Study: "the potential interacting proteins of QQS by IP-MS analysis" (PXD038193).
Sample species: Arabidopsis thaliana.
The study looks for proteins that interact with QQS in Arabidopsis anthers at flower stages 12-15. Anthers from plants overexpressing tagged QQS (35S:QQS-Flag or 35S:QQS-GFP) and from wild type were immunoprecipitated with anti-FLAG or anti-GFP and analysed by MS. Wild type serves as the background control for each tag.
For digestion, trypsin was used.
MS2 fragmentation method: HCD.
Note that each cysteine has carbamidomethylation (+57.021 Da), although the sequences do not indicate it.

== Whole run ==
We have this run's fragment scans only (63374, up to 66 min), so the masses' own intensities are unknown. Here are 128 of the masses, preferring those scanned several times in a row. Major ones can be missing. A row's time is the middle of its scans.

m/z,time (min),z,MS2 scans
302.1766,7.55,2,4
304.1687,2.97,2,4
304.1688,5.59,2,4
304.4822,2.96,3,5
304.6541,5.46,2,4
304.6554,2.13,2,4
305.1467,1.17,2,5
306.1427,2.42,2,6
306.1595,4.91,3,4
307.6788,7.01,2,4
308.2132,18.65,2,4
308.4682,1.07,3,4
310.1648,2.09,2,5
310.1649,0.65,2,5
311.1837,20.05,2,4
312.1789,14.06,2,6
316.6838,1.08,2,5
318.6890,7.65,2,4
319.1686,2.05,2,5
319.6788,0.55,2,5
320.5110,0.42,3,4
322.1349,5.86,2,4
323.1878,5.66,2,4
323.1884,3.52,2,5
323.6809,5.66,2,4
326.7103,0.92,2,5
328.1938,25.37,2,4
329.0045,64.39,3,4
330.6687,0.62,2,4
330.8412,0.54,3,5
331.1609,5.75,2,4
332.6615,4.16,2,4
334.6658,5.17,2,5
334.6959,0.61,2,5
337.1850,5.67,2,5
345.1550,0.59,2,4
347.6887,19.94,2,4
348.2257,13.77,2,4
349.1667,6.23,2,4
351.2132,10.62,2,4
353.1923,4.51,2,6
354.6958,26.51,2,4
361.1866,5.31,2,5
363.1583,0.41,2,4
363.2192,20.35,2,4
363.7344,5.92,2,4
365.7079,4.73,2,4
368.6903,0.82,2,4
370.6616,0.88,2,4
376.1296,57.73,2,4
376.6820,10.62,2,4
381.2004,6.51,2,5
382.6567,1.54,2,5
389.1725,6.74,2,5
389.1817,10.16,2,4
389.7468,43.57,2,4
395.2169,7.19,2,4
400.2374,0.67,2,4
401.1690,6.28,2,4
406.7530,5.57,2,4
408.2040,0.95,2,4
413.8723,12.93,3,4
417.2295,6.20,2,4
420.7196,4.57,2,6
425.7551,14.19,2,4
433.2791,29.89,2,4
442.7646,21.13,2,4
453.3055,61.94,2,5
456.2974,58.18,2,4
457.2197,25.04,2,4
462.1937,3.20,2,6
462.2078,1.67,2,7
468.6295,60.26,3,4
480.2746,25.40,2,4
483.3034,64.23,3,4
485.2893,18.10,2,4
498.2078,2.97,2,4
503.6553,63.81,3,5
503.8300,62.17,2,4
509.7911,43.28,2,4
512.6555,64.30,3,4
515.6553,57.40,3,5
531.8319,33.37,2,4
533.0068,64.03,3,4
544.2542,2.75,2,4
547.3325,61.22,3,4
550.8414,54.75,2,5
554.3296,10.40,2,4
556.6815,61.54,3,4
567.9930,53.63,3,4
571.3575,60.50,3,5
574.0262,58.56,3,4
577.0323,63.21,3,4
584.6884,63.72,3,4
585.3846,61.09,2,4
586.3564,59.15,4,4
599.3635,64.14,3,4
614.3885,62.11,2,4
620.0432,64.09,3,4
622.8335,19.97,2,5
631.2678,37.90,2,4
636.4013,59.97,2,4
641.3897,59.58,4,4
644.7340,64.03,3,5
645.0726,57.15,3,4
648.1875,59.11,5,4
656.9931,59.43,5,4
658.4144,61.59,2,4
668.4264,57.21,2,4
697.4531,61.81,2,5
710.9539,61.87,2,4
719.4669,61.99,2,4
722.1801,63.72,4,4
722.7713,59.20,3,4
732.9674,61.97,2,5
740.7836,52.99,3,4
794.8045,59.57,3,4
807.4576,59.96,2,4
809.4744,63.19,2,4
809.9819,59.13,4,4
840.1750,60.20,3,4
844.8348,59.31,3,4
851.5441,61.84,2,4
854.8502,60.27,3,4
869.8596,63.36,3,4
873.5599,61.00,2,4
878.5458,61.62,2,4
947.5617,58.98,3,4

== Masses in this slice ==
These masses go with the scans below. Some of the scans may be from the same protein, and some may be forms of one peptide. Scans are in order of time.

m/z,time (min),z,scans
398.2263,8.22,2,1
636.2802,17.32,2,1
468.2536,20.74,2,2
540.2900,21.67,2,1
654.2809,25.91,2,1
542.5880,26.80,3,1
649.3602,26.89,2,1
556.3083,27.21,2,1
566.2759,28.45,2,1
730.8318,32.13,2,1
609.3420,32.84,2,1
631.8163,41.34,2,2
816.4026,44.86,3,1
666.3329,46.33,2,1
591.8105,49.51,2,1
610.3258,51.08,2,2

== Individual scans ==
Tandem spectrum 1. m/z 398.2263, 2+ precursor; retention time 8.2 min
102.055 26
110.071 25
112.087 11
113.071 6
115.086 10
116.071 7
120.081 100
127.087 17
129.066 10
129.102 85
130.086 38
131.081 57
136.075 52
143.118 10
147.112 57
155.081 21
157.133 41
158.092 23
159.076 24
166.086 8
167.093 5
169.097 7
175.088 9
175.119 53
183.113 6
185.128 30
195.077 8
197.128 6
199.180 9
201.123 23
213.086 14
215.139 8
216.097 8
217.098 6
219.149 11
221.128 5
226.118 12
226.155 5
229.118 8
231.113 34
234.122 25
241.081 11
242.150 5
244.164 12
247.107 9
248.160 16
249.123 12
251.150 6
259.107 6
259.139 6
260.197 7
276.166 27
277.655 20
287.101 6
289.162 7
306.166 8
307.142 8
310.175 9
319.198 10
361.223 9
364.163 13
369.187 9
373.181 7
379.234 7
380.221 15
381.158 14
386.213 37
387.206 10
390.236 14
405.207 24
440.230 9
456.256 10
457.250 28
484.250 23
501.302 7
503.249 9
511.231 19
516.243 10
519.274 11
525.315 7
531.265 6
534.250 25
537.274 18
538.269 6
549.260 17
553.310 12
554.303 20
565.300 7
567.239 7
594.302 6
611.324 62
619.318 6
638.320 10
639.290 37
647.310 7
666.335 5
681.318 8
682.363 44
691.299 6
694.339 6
Likeliest peptide: IAGPAPNR - 99%
Peak annotations: 112.087 [imm R-NH3] | 157.133 [a2] | 158.092 [y1-NH3] | 175.119 [y1] | 185.128 [b2] | 226.118 [int AGP] | 242.150 [b3] | 277.655 [y5^2] | 289.162 [y2] | 306.166 [y6^2] | 369.187 [y3-NH3] | 386.213 [y3] | 457.250 [y4] | 537.274 [y5-NH3] | 554.303 [y5] | 594.302 [y6-NH3] | 611.324 [y6] | 682.363 [y7]

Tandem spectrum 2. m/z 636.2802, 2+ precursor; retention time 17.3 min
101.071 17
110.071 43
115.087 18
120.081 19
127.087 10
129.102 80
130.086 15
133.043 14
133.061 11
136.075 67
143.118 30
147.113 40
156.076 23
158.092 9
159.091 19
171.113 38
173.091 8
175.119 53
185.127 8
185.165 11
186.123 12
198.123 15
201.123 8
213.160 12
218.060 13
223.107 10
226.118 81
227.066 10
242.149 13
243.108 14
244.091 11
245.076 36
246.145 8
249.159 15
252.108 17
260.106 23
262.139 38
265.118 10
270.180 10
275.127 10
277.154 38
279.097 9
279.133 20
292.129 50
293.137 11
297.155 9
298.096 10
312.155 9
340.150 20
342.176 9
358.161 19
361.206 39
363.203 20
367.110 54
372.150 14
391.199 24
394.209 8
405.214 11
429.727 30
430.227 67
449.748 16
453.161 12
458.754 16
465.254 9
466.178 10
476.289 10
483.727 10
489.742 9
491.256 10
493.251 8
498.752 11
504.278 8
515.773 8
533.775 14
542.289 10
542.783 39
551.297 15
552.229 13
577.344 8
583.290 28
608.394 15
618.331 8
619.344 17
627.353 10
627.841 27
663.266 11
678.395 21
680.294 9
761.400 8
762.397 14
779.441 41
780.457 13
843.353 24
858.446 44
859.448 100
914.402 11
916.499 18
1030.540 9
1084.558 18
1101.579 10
Likeliest peptide: EDLAYQVCHH - 90%
Peak annotations: 101.071 [imm Q] | 110.071 [imm H] | 133.043 [imm C(cam)] | 136.075 [imm Y] | 156.076 [y1] | 227.066 [b2-H2O] | 245.076 [b2] | 293.137 [y2] | 340.150 [b3-H2O] | 358.161 [b3] | 453.161 [y3] | 552.229 [y4] | 663.266 [y5-NH3] | 680.294 [y5] | 843.353 [y6] | 914.402 [y7]

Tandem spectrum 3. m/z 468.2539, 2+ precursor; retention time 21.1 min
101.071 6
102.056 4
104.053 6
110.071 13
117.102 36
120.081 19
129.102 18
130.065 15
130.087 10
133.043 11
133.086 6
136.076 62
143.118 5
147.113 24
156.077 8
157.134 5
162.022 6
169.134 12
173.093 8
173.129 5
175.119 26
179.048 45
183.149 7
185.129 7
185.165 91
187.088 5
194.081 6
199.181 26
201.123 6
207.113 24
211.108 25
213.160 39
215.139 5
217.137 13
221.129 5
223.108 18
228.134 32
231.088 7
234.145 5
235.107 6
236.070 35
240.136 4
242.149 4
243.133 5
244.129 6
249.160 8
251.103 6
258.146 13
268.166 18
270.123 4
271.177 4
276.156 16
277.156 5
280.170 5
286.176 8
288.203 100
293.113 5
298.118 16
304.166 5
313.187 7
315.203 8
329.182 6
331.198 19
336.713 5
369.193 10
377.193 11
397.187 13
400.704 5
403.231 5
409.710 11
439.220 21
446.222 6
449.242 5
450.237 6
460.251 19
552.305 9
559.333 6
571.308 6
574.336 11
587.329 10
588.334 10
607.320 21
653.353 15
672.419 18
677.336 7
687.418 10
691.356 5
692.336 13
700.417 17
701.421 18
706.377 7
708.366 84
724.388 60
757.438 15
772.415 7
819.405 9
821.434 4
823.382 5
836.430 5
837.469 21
Likeliest peptide: VQTFGDLR - 90%
Peak annotations: 101.071 [imm Q] | 120.081 [imm F] | 175.119 [y1] | 211.108 [b2-NH3] | 228.134 [b2] | 271.177 [y2-NH3] | 288.203 [y2] | 304.166 [y5^2] | 329.182 [b3] | 403.231 [y3] | 409.710 [y7-H2O^2] | 460.251 [y4] | 607.320 [y5] | 708.366 [y6] | 819.405 [y7-NH3] | 836.430 [y7]

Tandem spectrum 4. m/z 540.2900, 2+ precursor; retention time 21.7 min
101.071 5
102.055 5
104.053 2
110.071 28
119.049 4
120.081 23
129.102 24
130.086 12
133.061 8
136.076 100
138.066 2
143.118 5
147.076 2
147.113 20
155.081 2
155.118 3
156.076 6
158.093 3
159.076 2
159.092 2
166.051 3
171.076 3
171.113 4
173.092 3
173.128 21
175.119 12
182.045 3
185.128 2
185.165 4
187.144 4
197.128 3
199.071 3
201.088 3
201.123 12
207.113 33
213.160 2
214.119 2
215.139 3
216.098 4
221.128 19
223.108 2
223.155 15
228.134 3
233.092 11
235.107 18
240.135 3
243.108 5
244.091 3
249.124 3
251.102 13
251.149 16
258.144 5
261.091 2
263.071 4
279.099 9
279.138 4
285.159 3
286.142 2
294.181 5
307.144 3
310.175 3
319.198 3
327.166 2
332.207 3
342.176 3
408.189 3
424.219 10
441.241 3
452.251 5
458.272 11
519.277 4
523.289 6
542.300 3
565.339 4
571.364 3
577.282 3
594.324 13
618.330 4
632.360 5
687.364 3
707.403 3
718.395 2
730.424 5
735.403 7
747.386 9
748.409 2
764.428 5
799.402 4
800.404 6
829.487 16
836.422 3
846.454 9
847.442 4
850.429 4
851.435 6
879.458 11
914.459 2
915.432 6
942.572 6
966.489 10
Likeliest peptide: LSN[Deamidated]GIAVNYK - 99%
Peak annotations: 129.102 [y1-H2O] | 130.086 [y1-NH3] | 136.076 [imm Y] | 147.113 [y1] | 173.128 [a2] | 201.123 [b2] | 310.175 [y2] | 424.219 [y3] | 523.289 [y4] | 594.324 [y5] | 707.403 [y6] | 764.428 [y7] | 879.458 [y8] | 966.489 [y9]

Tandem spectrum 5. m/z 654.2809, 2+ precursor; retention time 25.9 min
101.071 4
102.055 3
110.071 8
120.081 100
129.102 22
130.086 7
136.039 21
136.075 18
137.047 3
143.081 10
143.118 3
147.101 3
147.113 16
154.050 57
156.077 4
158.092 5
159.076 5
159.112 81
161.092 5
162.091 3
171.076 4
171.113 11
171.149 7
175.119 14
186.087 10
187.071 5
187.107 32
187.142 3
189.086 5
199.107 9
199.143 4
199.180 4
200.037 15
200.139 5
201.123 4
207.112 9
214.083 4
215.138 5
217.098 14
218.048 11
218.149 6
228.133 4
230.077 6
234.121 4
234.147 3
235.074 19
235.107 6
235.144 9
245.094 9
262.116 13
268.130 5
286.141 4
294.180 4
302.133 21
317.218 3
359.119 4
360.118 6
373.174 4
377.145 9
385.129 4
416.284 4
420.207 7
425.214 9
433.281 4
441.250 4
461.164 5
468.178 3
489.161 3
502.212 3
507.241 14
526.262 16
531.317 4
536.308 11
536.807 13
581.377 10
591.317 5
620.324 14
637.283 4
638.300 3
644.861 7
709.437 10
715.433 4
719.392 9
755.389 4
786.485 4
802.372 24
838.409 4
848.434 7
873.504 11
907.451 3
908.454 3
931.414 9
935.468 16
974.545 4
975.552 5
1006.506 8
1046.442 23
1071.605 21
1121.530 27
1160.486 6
Likeliest peptide: FNDEFETSYR - 99%
Peak annotations: 102.055 [imm E] | 120.081 [imm F] | 136.075 [imm Y] | 158.092 [y1-NH3] | 175.119 [y1] | 234.121 [a2] | 245.094 [b2-NH3] | 262.116 [b2] | 359.119 [int NDE] | 360.118 [b3-NH3] | 377.145 [b3] | 425.214 [y3] | 489.161 [b4-NH3] | 526.262 [y4] | 802.372 [y6] | 931.414 [y7] | 1046.442 [y8] | 1160.486 [y9]
Likely interfering peptide: SVDASEVLSSADK, 2+, precursor 654.32. Ions: 147.113 [y1] | 187.107 [b2] | 302.133 [b3] | 373.174 [b4] | 420.207 [y4] | 507.241 [y5] | 620.324 [y6] | 719.392 [y7] | 848.434 [y8] | 935.468 [y9] | 1006.506 [y10] | 1121.530 [y11]

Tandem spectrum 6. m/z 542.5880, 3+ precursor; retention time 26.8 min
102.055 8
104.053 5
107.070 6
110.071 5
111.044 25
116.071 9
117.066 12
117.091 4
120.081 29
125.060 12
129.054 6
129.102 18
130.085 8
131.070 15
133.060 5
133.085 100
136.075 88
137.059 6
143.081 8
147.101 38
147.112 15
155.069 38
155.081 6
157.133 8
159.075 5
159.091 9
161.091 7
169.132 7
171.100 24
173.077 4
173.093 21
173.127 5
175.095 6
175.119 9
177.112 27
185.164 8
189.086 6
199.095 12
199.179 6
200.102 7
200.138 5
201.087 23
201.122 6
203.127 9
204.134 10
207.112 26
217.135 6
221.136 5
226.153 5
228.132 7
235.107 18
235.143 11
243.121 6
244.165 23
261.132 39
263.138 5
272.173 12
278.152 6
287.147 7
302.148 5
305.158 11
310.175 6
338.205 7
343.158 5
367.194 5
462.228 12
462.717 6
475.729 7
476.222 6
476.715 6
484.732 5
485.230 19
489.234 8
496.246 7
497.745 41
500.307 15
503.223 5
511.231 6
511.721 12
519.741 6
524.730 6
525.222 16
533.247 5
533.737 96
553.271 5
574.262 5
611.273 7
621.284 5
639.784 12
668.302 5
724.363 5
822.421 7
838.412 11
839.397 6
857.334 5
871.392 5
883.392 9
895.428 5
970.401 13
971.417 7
Likeliest peptide: YAIMCVQHDYTPK - 90%
Peak annotations: 104.053 [imm M] | 110.071 [imm H] | 129.102 [y1-H2O] | 130.085 [y1-NH3] | 136.075 [imm Y] | 147.112 [y1] | 207.112 [a2] | 226.153 [y2-H2O] | 235.107 [b2] | 244.165 [y2] | 574.262 [y9^2] | 639.784 [y10^2] | 871.392 [y7-NH3]

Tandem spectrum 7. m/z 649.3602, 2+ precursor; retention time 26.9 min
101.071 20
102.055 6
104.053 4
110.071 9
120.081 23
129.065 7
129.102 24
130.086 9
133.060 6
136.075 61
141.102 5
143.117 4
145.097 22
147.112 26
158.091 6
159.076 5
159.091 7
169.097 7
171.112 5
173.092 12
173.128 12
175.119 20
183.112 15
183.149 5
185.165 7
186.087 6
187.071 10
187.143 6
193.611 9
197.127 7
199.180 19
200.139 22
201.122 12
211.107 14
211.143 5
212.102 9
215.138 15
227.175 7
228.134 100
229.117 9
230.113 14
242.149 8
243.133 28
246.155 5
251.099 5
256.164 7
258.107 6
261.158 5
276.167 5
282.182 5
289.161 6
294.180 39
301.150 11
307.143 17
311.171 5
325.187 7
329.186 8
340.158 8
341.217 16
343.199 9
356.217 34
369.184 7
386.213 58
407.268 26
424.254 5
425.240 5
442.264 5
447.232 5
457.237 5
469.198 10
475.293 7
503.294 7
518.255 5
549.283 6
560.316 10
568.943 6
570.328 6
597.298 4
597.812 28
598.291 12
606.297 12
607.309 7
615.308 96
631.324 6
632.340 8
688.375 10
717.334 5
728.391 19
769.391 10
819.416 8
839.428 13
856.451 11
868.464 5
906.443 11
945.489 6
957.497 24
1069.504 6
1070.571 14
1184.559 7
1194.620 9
Likeliest peptide: INLTQIPNQEK - 99%
Peak annotations: 101.071 [imm Q] | 102.055 [imm E] | 129.102 [y1-H2O] | 130.086 [y1-NH3] | 147.112 [y1] | 200.139 [a2] | 211.107 [b2-NH3] | 228.134 [b2] | 325.187 [int IPN] | 340.158 [int PNQ] | 341.217 [b3] | 343.199 [int LTQ] | 424.254 [b4-H2O] | 425.240 [b4-NH3] | 442.264 [b4] | 457.237 [int NLTQ] | 518.255 [y4] | 570.328 [b5] | 597.298 [y5-H2O] | 615.308 [y5] | 728.391 [y6] | 839.428 [y7-NH3] | 856.451 [y7] | 957.497 [y8] | 1070.571 [y9]
Likely interfering peptide: IDYSMQLNASR, 2+, precursor 649.31. Ions: 175.119 [y1] | 229.117 [b2] | 447.232 [y4] | 560.316 [y5] | 688.375 [y6] | 819.416 [y7] | 906.443 [y8] | 1069.504 [y9]

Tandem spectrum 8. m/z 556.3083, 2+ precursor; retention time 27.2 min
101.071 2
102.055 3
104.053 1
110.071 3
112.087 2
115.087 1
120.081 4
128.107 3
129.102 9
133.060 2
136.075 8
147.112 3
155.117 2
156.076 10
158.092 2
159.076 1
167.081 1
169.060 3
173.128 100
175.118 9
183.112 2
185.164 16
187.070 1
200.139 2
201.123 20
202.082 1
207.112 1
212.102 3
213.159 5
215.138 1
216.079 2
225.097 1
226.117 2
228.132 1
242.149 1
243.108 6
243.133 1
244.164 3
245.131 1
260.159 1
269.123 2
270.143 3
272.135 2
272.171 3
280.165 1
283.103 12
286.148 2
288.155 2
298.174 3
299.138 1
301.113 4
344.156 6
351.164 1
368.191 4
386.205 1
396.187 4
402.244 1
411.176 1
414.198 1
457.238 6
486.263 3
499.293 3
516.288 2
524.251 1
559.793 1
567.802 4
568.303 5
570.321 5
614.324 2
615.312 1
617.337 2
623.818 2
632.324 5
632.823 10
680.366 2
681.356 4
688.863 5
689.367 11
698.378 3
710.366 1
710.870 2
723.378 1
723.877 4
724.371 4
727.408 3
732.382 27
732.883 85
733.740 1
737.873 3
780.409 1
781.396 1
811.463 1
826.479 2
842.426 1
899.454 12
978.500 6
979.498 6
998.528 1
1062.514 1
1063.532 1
Likeliest peptide: IVGDIDNIPR - 90%
Peak annotations: 112.087 [imm R-NH3] | 158.092 [y1-NH3] | 175.118 [y1] | 185.164 [a2] | 213.159 [b2] | 272.171 [y2] | 499.293 [y4] | 614.324 [y5] | 727.408 [y6] | 842.426 [y7] | 899.454 [y8] | 998.528 [y9]

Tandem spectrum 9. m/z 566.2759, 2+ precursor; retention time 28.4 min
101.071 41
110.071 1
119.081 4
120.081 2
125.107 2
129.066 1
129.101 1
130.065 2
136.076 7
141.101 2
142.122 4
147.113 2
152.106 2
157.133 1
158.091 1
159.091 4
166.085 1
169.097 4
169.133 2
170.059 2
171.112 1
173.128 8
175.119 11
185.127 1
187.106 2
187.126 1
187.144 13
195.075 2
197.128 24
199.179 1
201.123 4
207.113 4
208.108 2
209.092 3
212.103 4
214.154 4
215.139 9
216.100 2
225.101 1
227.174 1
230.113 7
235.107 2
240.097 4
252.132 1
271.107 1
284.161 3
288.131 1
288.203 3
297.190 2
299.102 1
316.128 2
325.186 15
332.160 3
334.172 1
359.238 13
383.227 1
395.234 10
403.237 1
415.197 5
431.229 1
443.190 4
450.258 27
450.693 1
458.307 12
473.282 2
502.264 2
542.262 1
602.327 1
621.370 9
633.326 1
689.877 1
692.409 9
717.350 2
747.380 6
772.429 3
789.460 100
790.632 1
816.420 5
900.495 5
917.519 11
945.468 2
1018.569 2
Likeliest peptide: WEVDEANLR - 90%
Peak annotations: 158.091 [y1-NH3] | 159.091 [imm W] | 175.119 [y1] | 288.131 [a2] | 288.203 [y2] | 316.128 [b2] | 415.197 [b3] | 473.282 [y4] | 602.327 [y5] | 717.350 [y6] | 816.420 [y7] | 945.468 [y8]

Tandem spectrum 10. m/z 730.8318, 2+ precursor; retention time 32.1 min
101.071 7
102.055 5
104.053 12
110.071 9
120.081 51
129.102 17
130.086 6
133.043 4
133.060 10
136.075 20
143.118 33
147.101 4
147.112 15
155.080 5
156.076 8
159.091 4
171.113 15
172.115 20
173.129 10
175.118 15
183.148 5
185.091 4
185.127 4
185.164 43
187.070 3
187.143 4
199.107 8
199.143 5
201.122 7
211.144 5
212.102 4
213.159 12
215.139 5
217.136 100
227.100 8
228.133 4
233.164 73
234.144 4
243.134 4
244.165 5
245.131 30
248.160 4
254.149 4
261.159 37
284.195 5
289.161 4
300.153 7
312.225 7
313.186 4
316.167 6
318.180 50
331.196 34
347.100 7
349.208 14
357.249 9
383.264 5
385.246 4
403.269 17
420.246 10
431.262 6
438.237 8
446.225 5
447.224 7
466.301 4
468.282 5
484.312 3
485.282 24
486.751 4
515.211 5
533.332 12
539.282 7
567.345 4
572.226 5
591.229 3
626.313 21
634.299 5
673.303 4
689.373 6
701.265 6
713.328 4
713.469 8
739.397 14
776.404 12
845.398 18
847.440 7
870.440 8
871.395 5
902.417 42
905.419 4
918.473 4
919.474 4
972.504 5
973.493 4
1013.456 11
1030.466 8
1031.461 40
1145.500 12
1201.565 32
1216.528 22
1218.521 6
Likeliest peptide: MIADCMISTGYAK - 99%
Peak annotations: 104.053 [imm M] | 129.102 [y1-H2O] | 130.086 [y1-NH3] | 133.043 [imm C(cam)] | 136.075 [imm Y] | 147.112 [y1] | 201.122 [y2-NH3] | 217.136 [a2] | 245.131 [b2] | 300.153 [int IAD] | 316.167 [b3] | 347.100 [int ADC] | 438.237 [y4] | 539.282 [y5] | 591.229 [b5] | 626.313 [y6] | 739.397 [y7] | 870.440 [y8] | 1013.456 [y9-NH3] | 1030.466 [y9] | 1145.500 [y10] | 1216.528 [y11]

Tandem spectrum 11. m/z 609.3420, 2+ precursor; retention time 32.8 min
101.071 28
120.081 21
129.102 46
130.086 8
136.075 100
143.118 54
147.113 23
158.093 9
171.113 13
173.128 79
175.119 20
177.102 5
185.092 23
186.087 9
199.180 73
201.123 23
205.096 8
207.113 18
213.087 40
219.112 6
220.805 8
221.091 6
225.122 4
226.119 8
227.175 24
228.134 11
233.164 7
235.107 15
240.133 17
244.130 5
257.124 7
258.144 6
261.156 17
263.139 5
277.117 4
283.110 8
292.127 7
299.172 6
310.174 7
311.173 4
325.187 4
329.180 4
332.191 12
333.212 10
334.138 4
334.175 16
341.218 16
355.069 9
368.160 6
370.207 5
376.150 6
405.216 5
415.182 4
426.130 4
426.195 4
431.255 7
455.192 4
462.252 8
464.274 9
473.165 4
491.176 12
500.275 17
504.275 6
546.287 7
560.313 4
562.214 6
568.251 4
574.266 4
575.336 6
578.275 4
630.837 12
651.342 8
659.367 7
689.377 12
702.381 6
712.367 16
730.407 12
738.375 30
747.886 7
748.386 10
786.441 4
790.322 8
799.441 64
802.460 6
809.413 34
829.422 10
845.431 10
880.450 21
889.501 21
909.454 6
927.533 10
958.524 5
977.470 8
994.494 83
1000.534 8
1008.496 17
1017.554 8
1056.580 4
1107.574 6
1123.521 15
Likeliest peptide: SLQSLNLESVK - 99%
Peak annotations: 101.071 [imm Q] | 129.102 [y1-H2O] | 130.086 [y1-NH3] | 147.113 [y1] | 173.128 [a2] | 201.123 [b2] | 311.173 [b3-H2O] | 329.180 [b3] | 333.212 [y3] | 462.252 [y4] | 500.275 [y9-H2O^2] | 575.336 [y5] | 689.377 [y6] | 802.460 [y7] | 889.501 [y8] | 1000.534 [y9-NH3] | 1017.554 [y9]

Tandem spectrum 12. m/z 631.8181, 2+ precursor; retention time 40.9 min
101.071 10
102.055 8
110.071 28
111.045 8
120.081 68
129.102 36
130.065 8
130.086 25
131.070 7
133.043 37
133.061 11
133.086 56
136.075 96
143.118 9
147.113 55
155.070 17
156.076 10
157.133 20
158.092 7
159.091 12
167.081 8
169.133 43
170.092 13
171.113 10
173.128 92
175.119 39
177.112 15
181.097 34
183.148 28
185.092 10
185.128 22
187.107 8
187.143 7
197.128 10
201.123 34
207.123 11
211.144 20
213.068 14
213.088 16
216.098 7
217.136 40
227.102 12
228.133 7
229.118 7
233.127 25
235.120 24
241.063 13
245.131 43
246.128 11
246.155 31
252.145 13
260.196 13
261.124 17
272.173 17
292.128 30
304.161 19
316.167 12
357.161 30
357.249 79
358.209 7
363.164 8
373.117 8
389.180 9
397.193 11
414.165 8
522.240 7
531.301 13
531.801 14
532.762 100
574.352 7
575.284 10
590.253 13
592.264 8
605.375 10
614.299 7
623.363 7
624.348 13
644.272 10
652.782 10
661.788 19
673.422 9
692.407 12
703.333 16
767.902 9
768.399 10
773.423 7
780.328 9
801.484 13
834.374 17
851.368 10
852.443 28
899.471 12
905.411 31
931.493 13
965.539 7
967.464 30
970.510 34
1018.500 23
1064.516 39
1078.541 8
Likeliest peptide: LMIAMLNGDER - 90%
Peak annotations: 102.055 [imm E] | 158.092 [y1-NH3] | 175.119 [y1] | 217.136 [a2] | 245.131 [b2] | 304.161 [y2] | 358.209 [b3] | 590.253 [y5] | 703.333 [y6] | 834.374 [y7] | 905.411 [y8] | 1018.500 [y9]

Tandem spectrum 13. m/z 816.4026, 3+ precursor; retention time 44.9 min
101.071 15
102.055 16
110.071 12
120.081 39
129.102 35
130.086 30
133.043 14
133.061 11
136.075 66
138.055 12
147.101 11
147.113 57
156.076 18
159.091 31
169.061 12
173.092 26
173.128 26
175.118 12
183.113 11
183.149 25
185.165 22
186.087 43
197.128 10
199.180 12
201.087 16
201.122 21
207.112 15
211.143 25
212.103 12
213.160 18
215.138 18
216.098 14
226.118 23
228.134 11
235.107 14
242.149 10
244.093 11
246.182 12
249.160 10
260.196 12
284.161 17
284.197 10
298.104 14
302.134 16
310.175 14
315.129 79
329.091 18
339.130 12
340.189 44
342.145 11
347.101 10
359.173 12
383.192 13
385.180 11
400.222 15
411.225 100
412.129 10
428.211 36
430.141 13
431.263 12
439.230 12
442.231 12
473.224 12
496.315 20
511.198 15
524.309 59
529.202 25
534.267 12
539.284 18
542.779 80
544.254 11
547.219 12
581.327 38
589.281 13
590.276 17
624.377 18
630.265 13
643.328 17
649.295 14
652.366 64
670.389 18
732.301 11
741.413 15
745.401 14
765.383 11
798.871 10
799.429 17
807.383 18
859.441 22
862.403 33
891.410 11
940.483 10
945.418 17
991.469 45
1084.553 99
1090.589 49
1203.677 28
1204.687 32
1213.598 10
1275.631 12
Likeliest peptide: EGCTVTTLTVTAEPQNWQNAVK - 90%
Peak annotations: 101.071 [imm Q] | 102.055 [a1] | 129.102 [y1-H2O] | 130.086 [y1-NH3] | 133.043 [imm C(cam)] | 147.113 [y1] | 159.091 [imm W] | 169.061 [b2-H2O] | 246.182 [y2] | 302.134 [int TAE] | 329.091 [b3-H2O] | 347.101 [b3] | 430.141 [b4-H2O] | 431.263 [y4] | 529.202 [b5-H2O] | 534.267 [y9-NH3^2] | 542.779 [y9^2] | 547.219 [b5] | 745.401 [y6] | 859.441 [y7] | 862.403 [b8] | 1084.553 [y9] | 1213.598 [y10]

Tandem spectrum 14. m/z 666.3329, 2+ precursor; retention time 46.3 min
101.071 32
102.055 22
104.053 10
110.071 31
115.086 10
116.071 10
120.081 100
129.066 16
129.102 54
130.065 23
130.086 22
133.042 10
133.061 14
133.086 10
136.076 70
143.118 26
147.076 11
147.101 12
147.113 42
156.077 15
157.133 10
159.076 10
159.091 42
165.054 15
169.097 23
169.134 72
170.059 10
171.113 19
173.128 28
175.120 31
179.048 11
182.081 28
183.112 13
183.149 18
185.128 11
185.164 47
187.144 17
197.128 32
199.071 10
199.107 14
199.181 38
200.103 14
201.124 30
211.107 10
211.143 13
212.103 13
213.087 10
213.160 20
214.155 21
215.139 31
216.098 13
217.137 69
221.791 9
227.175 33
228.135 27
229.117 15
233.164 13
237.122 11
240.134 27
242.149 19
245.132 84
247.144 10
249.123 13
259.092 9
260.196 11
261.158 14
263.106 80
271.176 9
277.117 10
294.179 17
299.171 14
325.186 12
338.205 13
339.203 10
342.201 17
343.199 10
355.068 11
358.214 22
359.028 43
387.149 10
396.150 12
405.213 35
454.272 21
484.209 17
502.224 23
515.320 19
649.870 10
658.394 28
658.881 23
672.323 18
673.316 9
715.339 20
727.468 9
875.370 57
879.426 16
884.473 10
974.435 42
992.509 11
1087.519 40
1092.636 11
Likeliest peptide: LMLVCTEFYR - 65%; none of these - 35%
Peak annotations: 102.055 [imm E] | 104.053 [imm M] | 120.081 [imm F] | 133.042 [imm C(cam)] | 136.076 [imm Y] | 175.120 [y1] | 217.137 [a2] | 245.132 [b2] | 358.214 [b3] | 715.339 [y5] | 875.370 [y6] | 974.435 [y7] | 1087.519 [y8]

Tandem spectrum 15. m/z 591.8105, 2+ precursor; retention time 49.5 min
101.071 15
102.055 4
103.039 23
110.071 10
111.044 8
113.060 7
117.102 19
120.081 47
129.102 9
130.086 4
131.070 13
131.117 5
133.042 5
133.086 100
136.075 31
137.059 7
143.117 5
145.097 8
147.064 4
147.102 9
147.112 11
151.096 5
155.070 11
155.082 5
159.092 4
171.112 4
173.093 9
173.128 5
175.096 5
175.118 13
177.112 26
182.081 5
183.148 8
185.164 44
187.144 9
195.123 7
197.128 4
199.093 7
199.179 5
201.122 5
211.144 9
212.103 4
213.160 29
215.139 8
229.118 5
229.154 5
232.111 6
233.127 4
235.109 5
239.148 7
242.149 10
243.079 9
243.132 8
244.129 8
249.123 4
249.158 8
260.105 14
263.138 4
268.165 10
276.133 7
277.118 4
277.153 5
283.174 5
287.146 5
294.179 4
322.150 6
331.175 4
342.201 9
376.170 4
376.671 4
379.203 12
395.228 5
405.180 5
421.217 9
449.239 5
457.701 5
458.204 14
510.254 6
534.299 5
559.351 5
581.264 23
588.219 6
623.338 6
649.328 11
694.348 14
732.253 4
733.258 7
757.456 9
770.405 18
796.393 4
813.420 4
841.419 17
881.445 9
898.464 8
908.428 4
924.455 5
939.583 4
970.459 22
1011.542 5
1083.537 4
Likeliest peptide: VLEFISDFGR - 99%
Peak annotations: 102.055 [imm E] | 120.081 [imm F] | 175.118 [y1] | 185.164 [a2] | 213.160 [b2] | 342.201 [b3] | 379.203 [y3] | 421.217 [y7^2] | 581.264 [y5] | 694.348 [y6] | 841.419 [y7] | 970.459 [y8] | 1083.537 [y9]

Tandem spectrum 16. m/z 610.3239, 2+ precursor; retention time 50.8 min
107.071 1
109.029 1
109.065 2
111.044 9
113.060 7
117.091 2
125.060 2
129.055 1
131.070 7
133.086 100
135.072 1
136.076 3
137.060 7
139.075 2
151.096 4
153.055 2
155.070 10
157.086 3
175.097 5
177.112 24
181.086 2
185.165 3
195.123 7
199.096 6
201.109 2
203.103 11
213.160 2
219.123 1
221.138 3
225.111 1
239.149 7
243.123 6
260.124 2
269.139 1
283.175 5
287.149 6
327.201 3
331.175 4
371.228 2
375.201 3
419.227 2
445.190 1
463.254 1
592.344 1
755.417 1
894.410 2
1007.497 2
Likeliest peptide: VLLGDDWVFR - 60%; none of these - 40%
Peak annotations: 185.165 [a2] | 213.160 [b2] | 894.410 [y7] | 1007.497 [y8]

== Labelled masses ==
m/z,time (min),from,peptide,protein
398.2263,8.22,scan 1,IAGPAPNR,SPP
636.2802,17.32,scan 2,EDLAYQVCHH,CDI
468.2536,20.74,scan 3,VQTFGDLR,SPP
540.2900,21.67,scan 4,LSN[Deamidated]GIAVNYK,SPP
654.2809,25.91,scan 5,FNDEFETSYR,Exocyst subunit Exo70 family protein (A0A7G2FNS0)
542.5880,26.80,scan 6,YAIMCVQHDYTPK,CDI
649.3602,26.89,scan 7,INLTQIPNQEK,LPAT5
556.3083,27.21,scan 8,IVGDIDNIPR,SPP
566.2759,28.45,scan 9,WEVDEANLR,LPAT5
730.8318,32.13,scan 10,MIADCMISTGYAK,Exocyst subunit Exo70 family protein (A0A7G2FNS0)
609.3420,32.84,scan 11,SLQSLNLESVK,SPP
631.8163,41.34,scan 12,LMIAMLNGDER,SPP
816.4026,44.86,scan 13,EGCTVTTLTVTAEPQNWQNAVK,SPP
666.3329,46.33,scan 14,LMLVCTEFYR (uncertain),"Exocyst subunit Exo70 family protein (A0A7G2FNS0), if the peptide is right"
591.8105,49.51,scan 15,VLEFISDFGR,SPP
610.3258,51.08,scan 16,VLLGDDWVFR (uncertain),"Exocyst subunit Exo70 family protein (A0A7G2FNS0), if the peptide is right"

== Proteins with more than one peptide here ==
- Scans 1, 3, 4, 8, 11, 12, 13 and 15: 8 peptides of Stromal processing peptidase, chloroplastic (SPP, Q9FIH8). These scans cover residues 383-392, 504-511, 551-572, 660-669, 767-776, 907-917, 925-935 and 1013-1020 of its 1265 residues.
- Scans 2 and 6: 2 peptides of Protein CDI (CDI, Q9XIP8). These scans cover residues 33-42 and 121-133 of its 259 residues.
- Scans 5 and 10: 2 peptides of Exocyst subunit Exo70 family protein (AT9943_LOCUS22623, A0A7G2FNS0). These scans cover residues 172-184 and 523-532 of its 634 residues. Scans 14 and 16 may belong here too.
- Scans 7 and 9: 2 peptides of Probable 1-acyl-sn-glycerol-3-phosphate acyltransferase 5 (LPAT5, Q9LHN4). These scans cover residues 152-160 and 262-272 of its 375 residues.